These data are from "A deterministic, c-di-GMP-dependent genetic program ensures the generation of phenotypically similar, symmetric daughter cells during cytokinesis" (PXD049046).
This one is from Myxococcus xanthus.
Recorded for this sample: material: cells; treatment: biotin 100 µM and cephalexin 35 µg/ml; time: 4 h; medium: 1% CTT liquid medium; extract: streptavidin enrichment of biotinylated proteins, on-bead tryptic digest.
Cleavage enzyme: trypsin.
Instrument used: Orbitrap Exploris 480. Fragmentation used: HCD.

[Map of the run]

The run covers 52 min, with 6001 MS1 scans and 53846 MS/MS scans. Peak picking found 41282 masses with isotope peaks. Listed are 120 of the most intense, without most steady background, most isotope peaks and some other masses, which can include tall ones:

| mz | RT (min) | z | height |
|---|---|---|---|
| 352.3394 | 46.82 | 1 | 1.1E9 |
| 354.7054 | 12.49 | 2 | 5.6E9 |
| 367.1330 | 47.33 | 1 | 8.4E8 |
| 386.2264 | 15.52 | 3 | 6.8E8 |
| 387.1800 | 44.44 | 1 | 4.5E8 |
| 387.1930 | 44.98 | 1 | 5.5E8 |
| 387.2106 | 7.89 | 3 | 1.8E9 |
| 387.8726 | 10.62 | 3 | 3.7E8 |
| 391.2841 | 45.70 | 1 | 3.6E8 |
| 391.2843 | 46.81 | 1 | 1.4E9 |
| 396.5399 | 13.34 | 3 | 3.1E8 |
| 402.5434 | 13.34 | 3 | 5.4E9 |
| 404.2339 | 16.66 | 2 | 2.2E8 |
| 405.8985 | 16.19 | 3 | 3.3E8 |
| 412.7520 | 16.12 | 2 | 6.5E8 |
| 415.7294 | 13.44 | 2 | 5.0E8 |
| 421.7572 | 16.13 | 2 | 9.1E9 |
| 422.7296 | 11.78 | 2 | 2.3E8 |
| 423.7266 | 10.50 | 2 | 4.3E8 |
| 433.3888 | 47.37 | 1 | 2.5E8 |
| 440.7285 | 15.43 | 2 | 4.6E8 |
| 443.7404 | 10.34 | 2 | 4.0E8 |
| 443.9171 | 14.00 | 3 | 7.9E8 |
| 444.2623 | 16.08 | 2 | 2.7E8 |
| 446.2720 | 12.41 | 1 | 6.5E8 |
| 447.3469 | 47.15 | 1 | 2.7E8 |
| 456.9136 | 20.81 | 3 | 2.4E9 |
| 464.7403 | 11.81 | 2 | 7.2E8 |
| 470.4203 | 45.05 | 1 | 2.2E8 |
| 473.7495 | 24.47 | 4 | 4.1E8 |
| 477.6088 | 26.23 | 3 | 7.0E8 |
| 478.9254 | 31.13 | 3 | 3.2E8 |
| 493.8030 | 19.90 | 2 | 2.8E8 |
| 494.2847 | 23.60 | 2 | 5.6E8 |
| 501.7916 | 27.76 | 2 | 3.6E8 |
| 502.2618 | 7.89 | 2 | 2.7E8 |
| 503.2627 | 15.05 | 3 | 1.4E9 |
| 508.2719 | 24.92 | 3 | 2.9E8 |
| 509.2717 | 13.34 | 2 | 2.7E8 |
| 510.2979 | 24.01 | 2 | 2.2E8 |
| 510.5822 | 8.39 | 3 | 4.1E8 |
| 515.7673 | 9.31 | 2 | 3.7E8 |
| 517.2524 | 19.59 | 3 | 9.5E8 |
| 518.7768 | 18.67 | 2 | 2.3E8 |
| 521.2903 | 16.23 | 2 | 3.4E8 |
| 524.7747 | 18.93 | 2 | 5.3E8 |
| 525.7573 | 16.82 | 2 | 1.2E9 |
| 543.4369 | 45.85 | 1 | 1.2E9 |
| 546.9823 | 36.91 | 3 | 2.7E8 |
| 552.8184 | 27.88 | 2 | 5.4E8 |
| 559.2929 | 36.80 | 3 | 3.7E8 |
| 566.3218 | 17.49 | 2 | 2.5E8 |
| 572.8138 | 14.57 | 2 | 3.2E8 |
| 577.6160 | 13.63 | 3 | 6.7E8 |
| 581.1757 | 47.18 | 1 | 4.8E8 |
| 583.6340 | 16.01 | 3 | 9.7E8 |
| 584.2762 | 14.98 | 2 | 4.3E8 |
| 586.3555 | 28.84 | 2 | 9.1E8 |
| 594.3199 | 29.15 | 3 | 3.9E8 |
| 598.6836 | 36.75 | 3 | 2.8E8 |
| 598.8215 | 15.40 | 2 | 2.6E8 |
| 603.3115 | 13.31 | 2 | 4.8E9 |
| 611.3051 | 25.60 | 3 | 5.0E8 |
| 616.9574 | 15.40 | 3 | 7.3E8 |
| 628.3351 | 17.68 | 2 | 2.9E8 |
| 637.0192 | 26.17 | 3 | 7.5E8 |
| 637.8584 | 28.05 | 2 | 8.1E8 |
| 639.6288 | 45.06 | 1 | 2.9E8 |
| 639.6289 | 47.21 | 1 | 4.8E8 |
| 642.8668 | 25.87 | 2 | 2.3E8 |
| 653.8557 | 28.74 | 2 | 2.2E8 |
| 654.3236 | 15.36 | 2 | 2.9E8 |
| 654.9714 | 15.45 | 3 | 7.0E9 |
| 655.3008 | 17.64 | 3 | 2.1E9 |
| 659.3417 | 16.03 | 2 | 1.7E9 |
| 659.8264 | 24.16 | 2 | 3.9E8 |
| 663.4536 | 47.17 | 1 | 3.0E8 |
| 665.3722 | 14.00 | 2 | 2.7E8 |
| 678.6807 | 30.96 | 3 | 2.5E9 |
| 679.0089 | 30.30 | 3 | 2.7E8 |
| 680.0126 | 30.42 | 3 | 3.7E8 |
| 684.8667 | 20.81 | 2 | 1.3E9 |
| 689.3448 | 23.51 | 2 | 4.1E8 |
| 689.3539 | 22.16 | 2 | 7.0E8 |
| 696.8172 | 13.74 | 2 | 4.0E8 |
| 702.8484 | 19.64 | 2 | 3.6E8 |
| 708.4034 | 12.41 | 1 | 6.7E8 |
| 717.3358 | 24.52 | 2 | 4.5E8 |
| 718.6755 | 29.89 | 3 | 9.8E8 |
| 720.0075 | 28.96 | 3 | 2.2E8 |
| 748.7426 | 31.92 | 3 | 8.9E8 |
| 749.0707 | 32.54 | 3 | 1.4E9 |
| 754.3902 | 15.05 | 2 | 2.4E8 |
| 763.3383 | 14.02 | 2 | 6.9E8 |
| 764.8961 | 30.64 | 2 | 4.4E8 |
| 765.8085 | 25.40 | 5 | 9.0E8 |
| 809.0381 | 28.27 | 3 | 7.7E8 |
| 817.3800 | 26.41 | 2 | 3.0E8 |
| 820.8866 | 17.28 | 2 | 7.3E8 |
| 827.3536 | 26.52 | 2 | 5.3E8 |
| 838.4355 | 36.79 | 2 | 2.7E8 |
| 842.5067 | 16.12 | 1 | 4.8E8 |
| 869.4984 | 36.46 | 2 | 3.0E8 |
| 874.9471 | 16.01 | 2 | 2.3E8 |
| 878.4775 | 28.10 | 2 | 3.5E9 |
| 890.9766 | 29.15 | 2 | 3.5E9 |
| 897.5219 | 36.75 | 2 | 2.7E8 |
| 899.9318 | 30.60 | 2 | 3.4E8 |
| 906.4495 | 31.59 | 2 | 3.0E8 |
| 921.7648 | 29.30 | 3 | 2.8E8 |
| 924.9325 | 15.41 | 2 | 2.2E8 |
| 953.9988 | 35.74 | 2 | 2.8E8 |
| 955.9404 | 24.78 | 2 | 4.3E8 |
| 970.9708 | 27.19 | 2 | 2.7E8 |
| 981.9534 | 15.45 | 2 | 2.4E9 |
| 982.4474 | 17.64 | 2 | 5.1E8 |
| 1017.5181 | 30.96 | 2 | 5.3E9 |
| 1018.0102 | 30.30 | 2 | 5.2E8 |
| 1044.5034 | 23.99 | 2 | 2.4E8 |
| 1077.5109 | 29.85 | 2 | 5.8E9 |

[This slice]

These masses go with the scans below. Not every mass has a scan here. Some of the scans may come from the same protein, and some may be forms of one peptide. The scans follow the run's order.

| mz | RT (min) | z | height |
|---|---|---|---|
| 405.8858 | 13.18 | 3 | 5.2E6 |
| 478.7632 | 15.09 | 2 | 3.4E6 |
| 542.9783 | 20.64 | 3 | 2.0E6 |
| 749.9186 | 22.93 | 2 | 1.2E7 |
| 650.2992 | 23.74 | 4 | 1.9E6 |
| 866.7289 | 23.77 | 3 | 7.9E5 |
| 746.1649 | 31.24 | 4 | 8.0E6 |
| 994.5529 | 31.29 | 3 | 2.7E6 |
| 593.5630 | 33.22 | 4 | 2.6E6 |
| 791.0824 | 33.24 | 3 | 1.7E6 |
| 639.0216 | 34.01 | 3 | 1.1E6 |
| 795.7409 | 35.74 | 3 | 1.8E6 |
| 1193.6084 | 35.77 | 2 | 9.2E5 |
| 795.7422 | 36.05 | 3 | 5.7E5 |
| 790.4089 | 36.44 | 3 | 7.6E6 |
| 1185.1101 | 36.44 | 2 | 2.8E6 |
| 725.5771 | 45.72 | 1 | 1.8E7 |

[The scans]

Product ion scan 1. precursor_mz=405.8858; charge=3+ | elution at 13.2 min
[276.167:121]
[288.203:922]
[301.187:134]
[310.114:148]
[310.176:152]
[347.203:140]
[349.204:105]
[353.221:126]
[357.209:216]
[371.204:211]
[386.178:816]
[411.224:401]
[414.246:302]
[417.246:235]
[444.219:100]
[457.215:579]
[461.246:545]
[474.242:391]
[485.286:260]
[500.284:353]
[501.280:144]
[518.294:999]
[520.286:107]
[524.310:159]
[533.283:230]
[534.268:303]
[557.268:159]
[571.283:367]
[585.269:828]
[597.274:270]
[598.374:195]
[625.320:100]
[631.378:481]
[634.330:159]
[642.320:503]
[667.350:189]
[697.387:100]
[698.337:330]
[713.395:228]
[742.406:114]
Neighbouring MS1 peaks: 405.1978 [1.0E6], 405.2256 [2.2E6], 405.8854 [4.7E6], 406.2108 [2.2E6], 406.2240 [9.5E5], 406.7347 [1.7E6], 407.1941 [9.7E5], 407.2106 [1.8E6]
What each peak is: [(288.20, "y2"), (386.18, "b3"), (417.25, "y3"), (457.22, "b4"), (500.28, "y4-H2O"), (518.29, "y4"), (585.27, "b5"), (631.38, "y5"), (742.41, "y6-NH3")]
Proposed sequence: RNDAQITELR (confident)

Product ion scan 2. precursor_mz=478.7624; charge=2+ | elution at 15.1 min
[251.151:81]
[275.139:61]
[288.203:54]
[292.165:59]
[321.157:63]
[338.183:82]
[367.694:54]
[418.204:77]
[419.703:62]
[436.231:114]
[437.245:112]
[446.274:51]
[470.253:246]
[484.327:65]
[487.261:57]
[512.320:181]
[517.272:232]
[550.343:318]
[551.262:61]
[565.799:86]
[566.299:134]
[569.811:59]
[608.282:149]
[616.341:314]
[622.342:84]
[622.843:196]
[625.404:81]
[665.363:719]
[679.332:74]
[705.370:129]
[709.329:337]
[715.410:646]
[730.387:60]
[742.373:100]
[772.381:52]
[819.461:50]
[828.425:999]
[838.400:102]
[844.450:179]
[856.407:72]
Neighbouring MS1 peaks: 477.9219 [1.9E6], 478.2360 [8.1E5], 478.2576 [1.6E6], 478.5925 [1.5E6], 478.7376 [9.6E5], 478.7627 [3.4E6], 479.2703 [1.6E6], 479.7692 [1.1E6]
What each peak is: [(275.14, "b2-NH3"), (292.17, "b2"), (321.16, "y2-NH3"), (338.18, "y2"), (470.25, "p-NH3++"), (665.36, "y5"), (828.43, "y6")]
Proposed sequence: KYDLVYR (confident)

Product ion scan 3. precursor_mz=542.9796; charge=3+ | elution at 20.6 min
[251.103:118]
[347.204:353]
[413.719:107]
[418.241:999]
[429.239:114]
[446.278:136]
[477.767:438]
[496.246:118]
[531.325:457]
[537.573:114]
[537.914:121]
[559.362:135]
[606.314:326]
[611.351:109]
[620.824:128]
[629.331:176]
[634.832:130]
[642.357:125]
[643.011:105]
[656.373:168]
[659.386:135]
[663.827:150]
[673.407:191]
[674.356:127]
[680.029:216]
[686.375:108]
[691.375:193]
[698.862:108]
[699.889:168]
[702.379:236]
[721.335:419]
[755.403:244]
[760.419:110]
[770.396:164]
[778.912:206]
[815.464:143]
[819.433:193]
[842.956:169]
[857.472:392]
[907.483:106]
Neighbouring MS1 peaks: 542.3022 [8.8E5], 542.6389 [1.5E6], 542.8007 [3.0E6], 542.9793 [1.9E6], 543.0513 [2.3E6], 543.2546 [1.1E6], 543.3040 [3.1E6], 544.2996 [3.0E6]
What each peak is: [(429.24, "y8++"), (446.28, "b4"), (477.77, "y9++"), (559.36, "b5"), (656.37, "b6-NH3"), (673.41, "b6"), (691.38, "b13++"), (760.42, "y7"), (857.47, "y8")]
Proposed sequence: KAVFLNPPASQVEVK (fairly confident)
Probably mixed in: LQIEKDALARNEQQLATAR, 4+, precursor 542.80. Ions: y3 347.20, y4 418.24, y5 531.33, y6 659.39

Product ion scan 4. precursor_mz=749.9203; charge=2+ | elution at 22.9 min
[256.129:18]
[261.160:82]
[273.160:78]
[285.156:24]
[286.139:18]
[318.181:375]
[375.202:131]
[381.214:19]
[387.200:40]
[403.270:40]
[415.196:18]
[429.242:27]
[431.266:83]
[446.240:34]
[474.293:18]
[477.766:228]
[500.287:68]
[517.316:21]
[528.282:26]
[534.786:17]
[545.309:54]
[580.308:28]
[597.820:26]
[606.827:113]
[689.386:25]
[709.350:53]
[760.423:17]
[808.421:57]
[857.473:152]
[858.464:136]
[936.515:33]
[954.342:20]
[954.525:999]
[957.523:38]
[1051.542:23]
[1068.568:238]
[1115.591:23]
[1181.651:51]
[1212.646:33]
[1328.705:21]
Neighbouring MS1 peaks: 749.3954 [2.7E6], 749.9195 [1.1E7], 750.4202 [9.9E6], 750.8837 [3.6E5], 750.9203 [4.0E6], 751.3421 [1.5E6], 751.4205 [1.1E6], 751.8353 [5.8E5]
Relative to scan 3, the neutral mass is about 128.09 Da lighter. Shared peaks include scan 3's y7, y8, y8++ and y9++. Moved by the same mass: scan 3's b4 to 318.18 (b3 here), b5 to 431.27 (b4 here), b6 to 545.31 (b5 here).
What each peak is: [(256.13, "int PAS"), (261.16, "int FL"), (318.18, "b3"), (375.20, "int FLN"), (403.27, "a4"), (429.24, "y8++"), (431.27, "b4"), (474.29, "y4"), (477.77, "y9++"), (517.32, "a5"), (528.28, "b5-NH3"), (534.79, "y10++"), (545.31, "b5"), (580.31, "int PPASQV"), (689.39, "y6"), (760.42, "y7"), (857.47, "y8"), (936.52, "y9-H2O"), (954.53, "y9"), (1051.54, "y10-NH3"), (1068.57, "y10"), (1181.65, "y11")]
Proposed sequence: AVFLNPPASQVEVK (confident)

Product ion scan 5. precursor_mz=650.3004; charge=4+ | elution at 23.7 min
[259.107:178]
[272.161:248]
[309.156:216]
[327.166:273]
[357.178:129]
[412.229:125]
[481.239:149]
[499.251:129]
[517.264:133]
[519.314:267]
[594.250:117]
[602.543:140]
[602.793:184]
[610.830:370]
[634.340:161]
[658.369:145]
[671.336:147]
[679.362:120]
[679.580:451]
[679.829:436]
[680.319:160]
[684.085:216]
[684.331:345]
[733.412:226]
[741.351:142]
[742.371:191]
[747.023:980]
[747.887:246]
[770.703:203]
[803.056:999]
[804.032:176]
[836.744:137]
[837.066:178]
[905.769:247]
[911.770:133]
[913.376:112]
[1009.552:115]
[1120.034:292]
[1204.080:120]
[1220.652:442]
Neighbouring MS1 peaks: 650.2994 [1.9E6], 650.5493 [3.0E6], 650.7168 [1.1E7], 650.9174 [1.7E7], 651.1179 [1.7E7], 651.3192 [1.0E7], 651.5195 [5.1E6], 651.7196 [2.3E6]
What each peak is: [(259.11, "b2-H2O"), (412.23, "y4"), (658.37, "y6")]
Proposed sequence: EFGADADLVHPDEVSGDDAFVAHGK (tentative)

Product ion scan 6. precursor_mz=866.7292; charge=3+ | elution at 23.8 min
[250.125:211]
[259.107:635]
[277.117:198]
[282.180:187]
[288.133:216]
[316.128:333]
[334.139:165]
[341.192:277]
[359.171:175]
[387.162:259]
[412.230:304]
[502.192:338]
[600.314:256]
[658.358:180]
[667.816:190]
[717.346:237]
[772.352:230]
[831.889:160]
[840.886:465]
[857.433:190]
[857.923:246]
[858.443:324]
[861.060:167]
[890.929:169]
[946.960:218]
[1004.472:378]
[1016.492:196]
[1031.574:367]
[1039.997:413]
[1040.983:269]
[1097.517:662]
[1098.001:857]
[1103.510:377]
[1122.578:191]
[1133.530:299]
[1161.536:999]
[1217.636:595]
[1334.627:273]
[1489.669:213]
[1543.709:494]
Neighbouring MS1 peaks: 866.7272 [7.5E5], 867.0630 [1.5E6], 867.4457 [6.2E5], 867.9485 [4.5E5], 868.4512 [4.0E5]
What each peak is: [(259.11, "b2-H2O"), (277.12, "b2"), (316.13, "b3-H2O"), (334.14, "b3"), (341.19, "y3"), (387.16, "b4-H2O"), (412.23, "y4"), (502.19, "b5-H2O"), (658.36, "y6"), (772.35, "y15++"), (831.89, "y16-H2O++"), (840.89, "y16++"), (861.06, "p-NH3+++"), (946.96, "y18++"), (1004.47, "y19++"), (1016.49, "y10"), (1040.00, "y20++"), (1097.52, "y21++"), (1103.51, "y11"), (1161.54, "y23++"), (1543.71, "y15")]
Proposed sequence: EFGADADLVHPDEVSGDDAFVAHGK (confident)

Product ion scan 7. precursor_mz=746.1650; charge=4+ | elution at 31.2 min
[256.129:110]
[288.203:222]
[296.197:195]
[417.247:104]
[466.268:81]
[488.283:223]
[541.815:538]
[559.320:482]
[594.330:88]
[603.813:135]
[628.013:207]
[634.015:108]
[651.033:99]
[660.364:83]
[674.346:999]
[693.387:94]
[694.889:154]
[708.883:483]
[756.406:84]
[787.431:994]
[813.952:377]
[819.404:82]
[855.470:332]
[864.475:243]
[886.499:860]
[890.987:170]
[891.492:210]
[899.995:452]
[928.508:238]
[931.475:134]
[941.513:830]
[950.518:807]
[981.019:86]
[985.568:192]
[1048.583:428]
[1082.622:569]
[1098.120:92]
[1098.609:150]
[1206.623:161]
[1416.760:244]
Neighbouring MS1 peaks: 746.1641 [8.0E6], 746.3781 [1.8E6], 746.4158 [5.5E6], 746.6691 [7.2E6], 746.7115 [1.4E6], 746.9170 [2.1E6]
What each peak is: [(288.20, "y2"), (296.20, "int PVV"), (417.25, "y3"), (488.28, "y4"), (541.82, "y10++"), (559.32, "y5"), (603.81, "b12++"), (634.02, "b19+++"), (674.35, "y6"), (708.88, "b14++"), (787.43, "y7"), (813.95, "b16++"), (855.47, "b17-H2O++"), (864.48, "b17++"), (886.50, "y8"), (890.99, "b18-H2O++"), (891.49, "b18-H2O++ 13C"), (900.00, "b18++"), (941.51, "b19-H2O++"), (950.52, "b19++"), (985.57, "y9"), (1048.58, "b21++"), (1082.62, "y10"), (1098.12, "b22++"), (1206.62, "b12"), (1416.76, "b14")]
Proposed sequence: GLAVTRPDGTTHPIPITATPVVLDAAEIR (confident)

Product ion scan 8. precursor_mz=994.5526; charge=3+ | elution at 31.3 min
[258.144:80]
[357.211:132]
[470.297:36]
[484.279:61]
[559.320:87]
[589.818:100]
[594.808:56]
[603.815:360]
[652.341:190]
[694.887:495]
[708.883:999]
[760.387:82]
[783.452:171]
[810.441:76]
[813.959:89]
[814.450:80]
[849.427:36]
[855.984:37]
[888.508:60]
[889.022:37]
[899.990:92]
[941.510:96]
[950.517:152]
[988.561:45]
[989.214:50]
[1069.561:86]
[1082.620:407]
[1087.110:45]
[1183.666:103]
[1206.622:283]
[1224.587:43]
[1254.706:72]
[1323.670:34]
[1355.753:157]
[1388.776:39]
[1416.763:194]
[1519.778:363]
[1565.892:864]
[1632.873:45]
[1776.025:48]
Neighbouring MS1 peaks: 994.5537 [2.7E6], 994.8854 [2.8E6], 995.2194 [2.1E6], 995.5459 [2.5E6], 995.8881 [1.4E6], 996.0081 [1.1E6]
The same neutral mass as scan 7, at another charge and at about the same time. The peaks in common include that scan's b12++, b14, b14++, b16++, b18++, b19++, y5 and y10.
What each peak is: [(484.28, "y9-H2O++"), (559.32, "y5"), (594.81, "b12-H2O++"), (603.82, "b12++"), (652.34, "b13++"), (708.88, "b14++"), (783.45, "y15++"), (810.44, "b8"), (813.96, "b16++"), (899.99, "b18++"), (941.51, "b19-H2O++"), (950.52, "b19++"), (1069.56, "b11"), (1082.62, "y10"), (1183.67, "y11"), (1206.62, "b12"), (1254.71, "y12"), (1355.75, "y13"), (1416.76, "b14"), (1565.89, "y15"), (1776.03, "y17")]
Proposed sequence: GLAVTRPDGTTHPIPITATPVVLDAAEIR (fairly confident)

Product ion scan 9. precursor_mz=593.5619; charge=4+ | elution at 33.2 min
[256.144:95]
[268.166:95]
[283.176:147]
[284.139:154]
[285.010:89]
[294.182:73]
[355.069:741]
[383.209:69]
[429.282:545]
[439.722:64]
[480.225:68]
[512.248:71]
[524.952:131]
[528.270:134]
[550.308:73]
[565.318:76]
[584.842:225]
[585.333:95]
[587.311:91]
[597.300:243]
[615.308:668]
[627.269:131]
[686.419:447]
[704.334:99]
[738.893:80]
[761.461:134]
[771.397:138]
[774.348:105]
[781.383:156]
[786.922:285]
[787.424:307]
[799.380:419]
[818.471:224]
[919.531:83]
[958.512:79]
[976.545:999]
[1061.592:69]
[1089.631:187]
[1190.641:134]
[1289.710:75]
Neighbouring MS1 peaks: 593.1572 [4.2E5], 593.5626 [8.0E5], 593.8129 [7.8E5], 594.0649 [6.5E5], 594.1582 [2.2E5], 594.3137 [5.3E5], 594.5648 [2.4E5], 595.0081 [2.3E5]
What each peak is: [(256.14, "int PW-CO"), (283.18, "int PGK"), (284.14, "int PW"), (383.21, "int PWV"), (429.28, "y4"), (439.72, "b8-H2O++"), (512.25, "int PWVE"), (524.95, "y14+++"), (587.31, "y11-NH3++"), (597.30, "b5-H2O"), (615.31, "b5"), (686.42, "y7"), (704.33, "b12-H2O++"), (774.35, "int PWVEDF"), (781.38, "b7-H2O"), (786.92, "y14++"), (787.42, "y14++ 13C"), (1061.59, "y10"), (1190.64, "y11"), (1289.71, "y12")]
Proposed sequence: RLEESPSPWVEDFLGTVPGKK (fairly confident)

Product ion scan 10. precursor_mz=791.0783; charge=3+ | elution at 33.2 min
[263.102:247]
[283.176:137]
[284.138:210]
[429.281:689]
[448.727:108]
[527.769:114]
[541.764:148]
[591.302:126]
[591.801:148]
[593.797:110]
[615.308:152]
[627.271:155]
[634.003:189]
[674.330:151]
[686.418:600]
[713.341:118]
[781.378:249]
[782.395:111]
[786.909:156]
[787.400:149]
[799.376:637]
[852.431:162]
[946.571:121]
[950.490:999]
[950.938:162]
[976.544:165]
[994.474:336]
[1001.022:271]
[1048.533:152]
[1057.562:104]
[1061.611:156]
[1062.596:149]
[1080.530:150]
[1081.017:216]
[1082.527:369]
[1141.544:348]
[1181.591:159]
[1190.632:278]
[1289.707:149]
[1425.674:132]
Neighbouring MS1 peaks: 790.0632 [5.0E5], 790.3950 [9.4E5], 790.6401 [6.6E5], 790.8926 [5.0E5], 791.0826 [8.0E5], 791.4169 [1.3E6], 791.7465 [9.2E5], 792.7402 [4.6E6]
The same neutral mass as scan 9, at another charge and at about the same time. The peaks in common include that scan's b5, y4, y7, y10, y11 and y12.
What each peak is: [(283.18, "int PGK"), (429.28, "y4"), (448.73, "b8++"), (541.76, "b9++"), (591.30, "b10++"), (591.80, "b10++ 13C"), (615.31, "b5"), (627.27, "int PWVED"), (686.42, "y7"), (713.34, "b12++"), (781.38, "b7-H2O"), (946.57, "y9"), (1061.61, "y10"), (1082.53, "b9"), (1181.59, "b10"), (1190.63, "y11"), (1289.71, "y12"), (1425.67, "b12")]
Proposed sequence: RLEESPSPWVEDFLGTVPGKK (fairly confident)

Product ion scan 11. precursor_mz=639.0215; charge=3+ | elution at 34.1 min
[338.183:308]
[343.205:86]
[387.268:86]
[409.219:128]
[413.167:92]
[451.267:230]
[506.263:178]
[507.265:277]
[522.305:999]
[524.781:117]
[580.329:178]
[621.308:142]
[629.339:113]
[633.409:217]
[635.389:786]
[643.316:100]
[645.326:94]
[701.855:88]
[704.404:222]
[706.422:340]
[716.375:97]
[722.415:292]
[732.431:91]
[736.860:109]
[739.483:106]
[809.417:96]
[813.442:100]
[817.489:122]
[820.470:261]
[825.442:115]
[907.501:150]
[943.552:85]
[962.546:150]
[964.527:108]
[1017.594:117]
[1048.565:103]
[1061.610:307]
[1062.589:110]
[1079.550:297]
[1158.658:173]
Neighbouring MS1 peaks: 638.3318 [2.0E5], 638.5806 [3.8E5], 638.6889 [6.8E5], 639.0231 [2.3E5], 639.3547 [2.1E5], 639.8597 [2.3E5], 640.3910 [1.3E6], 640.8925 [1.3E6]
What each peak is: [(338.18, "b3"), (409.22, "b4"), (451.27, "y3"), (522.31, "b5"), (635.39, "b6"), (704.40, "b7-H2O"), (706.42, "y6"), (722.42, "b7"), (817.49, "b8-H2O"), (820.47, "y7"), (907.50, "y8"), (964.53, "y9"), (1079.55, "y10")]
Proposed sequence: SLHALLSLN[Deamidated]GSNALALYR at M+1 (fairly confident)

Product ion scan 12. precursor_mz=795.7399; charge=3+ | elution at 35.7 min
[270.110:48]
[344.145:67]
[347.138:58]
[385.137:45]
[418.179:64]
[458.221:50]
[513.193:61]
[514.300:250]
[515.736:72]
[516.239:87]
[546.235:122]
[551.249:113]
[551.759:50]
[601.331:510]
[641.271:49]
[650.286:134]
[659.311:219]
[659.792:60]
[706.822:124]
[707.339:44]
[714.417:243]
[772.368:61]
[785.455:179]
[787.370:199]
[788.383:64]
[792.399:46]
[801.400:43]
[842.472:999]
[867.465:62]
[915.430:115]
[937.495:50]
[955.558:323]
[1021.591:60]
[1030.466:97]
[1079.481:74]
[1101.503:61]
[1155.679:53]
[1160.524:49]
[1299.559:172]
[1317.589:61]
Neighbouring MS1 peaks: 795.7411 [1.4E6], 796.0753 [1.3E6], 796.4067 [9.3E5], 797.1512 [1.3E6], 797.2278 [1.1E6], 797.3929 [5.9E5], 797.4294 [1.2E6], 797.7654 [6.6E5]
What each peak is: [(347.14, "b3"), (418.18, "b4"), (514.30, "y4"), (546.24, "b5"), (601.33, "y5"), (659.31, "b6"), (714.42, "y6"), (785.46, "y7"), (787.37, "b7"), (842.47, "y8"), (915.43, "b9"), (955.56, "y9"), (1030.47, "b10"), (1101.50, "b11"), (1155.68, "y11"), (1299.56, "b13-H2O"), (1317.59, "b13")]
Proposed sequence: M[Oxidation]AQAQLQGADAESLLGALSPLER (confident)

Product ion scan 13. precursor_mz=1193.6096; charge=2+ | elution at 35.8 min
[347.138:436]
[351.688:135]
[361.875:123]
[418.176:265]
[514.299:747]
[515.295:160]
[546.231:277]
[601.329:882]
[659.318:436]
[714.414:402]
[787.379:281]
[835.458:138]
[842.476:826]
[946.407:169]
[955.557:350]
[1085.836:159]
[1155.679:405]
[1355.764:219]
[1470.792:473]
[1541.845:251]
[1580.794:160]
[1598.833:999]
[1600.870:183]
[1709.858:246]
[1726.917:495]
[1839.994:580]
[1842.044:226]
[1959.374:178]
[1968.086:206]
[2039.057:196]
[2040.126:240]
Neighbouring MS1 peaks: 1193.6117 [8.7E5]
What each peak is: [(347.14, "b3"), (418.18, "b4"), (514.30, "y4"), (546.23, "b5"), (601.33, "y5"), (659.32, "b6"), (714.41, "y6"), (787.38, "b7"), (842.48, "y8"), (955.56, "y9"), (1155.68, "y11"), (1355.76, "y13"), (1470.79, "y14"), (1541.85, "y15"), (1598.83, "y16"), (1709.86, "y17-NH3"), (1726.92, "y17"), (1839.99, "y18"), (2039.06, "y20")]
Proposed sequence: M[Oxidation]AQAQLQGADAESLLGALSPLER at M+1 (confident)

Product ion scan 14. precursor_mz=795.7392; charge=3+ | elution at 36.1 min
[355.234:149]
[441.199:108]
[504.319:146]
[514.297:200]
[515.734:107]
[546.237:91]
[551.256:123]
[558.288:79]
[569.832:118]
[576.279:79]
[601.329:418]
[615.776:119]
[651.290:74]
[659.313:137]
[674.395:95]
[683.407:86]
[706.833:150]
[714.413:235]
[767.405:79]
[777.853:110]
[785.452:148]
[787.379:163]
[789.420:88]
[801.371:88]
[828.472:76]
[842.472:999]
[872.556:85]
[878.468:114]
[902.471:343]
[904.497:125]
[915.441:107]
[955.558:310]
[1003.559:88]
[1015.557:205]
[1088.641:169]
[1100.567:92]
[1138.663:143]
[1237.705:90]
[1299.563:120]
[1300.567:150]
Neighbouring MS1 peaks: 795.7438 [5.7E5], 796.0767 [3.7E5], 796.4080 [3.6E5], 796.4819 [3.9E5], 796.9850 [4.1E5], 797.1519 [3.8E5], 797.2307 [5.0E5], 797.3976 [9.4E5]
The same precursor as scan 12 and at about the same time. Shared peaks include scan 12's b7, b9, y4, y5, y6, y7, y8 and y9.
What each peak is: [(514.30, "y4"), (546.24, "b5"), (569.83, "y11-NH3++"), (601.33, "y5"), (659.31, "b6"), (714.41, "y6"), (785.45, "y7"), (787.38, "b7"), (842.47, "y8"), (915.44, "b9"), (955.56, "y9"), (1138.66, "y11-NH3"), (1299.56, "b13-H2O"), (1300.57, "b13-NH3")]
Proposed sequence: M[Oxidation]AQAQLQGADAESLLGALSPLER (fairly confident)
Probably mixed in: LLQVHEALLAPLFK, 2+, precursor 796.48. Ions: b3 355.23, y4 504.32, y8 872.56, b10 1088.64

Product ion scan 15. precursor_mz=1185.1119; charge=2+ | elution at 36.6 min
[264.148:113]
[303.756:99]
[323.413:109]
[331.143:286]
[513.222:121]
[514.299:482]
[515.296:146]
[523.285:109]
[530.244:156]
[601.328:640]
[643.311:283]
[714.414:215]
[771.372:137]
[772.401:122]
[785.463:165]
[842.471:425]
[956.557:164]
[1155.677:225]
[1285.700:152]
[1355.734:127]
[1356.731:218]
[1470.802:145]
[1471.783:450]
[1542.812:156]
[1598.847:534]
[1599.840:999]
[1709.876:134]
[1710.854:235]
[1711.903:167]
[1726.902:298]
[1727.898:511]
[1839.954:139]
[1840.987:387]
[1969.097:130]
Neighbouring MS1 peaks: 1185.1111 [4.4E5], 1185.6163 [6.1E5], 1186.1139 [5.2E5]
Against scan 14, this peptide measures about 15.99 Da lighter. Shared peaks include scan 14's y4, y5, y6, y7 and y8. Shifted by that mass: scan 14's b5 to 530.24, b6 to 643.31.
What each peak is: [(331.14, "b3"), (513.22, "b5-NH3"), (514.30, "y4"), (530.24, "b5"), (601.33, "y5"), (643.31, "b6"), (714.41, "y6"), (771.37, "b7"), (785.46, "y7"), (842.47, "y8"), (1155.68, "y11"), (1355.73, "y13"), (1470.80, "y14"), (1598.85, "y16"), (1599.84, "y16 13C"), (1709.88, "y17-NH3"), (1726.90, "y17"), (1727.90, "y17 13C"), (1839.95, "y18")]
Proposed sequence: MAQAQLQGADAESLLGALSPLER (confident)

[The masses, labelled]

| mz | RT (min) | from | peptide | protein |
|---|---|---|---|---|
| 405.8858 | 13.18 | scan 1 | RNDAQITELR | Carboxylate--amine ligase (Q1D874) |
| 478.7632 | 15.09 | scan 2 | KYDLVYR | Carboxylate--amine ligase (Q1D874) |
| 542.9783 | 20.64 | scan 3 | KAVFLNPPASQVEVK | Carboxylate--amine ligase (Q1D874) |
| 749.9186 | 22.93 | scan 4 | AVFLNPPASQVEVK | Carboxylate--amine ligase (Q1D874) |
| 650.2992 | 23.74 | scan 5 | EFGADADLVHPDEVSGDDAFVAHGK (uncertain) | Carboxylate--amine ligase (Q1D874), if the peptide is right |
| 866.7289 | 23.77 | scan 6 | EFGADADLVHPDEVSGDDAFVAHGK | Carboxylate--amine ligase (Q1D874) |
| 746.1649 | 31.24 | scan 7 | GLAVTRPDGTTHPIPITATPVVLDAAEIR | Carboxylate--amine ligase (Q1D874) |
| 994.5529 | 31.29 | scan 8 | GLAVTRPDGTTHPIPITATPVVLDAAEIR | Carboxylate--amine ligase (Q1D874) |
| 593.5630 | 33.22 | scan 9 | RLEESPSPWVEDFLGTVPGKK | Carboxylate--amine ligase (Q1D874) |
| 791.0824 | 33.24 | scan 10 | RLEESPSPWVEDFLGTVPGKK | Carboxylate--amine ligase (Q1D874) |
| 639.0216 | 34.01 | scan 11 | SLHALLSLN[Deamidated]GSNALALYR at M+1 | Carboxylate--amine ligase (Q1D874) |
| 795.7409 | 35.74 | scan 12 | M[Oxidation]AQAQLQGADAESLLGALSPLER | Carboxylate--amine ligase (Q1D874) |
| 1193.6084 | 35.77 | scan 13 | M[Oxidation]AQAQLQGADAESLLGALSPLER at M+1 | Carboxylate--amine ligase (Q1D874) |
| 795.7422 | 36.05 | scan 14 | M[Oxidation]AQAQLQGADAESLLGALSPLER | Carboxylate--amine ligase (Q1D874) |
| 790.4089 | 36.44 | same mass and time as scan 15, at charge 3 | MAQAQLQGADAESLLGALSPLER | Carboxylate--amine ligase (Q1D874) |
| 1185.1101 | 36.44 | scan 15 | MAQAQLQGADAESLLGALSPLER | Carboxylate--amine ligase (Q1D874) |
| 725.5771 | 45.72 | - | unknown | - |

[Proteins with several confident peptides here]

- Scans 1, 2, 3, 4, 6, 7, 8, 9, 10, 11, 12, 13, 14 and 15: 9 peptides of Carboxylate--amine ligase (MXAN_2939, Q1D874). These scans cover residues 27-55, 71-93, 157-174, 198-207, 215-246 and 252-286 of its 490 residues. Scan 5 may belong here too.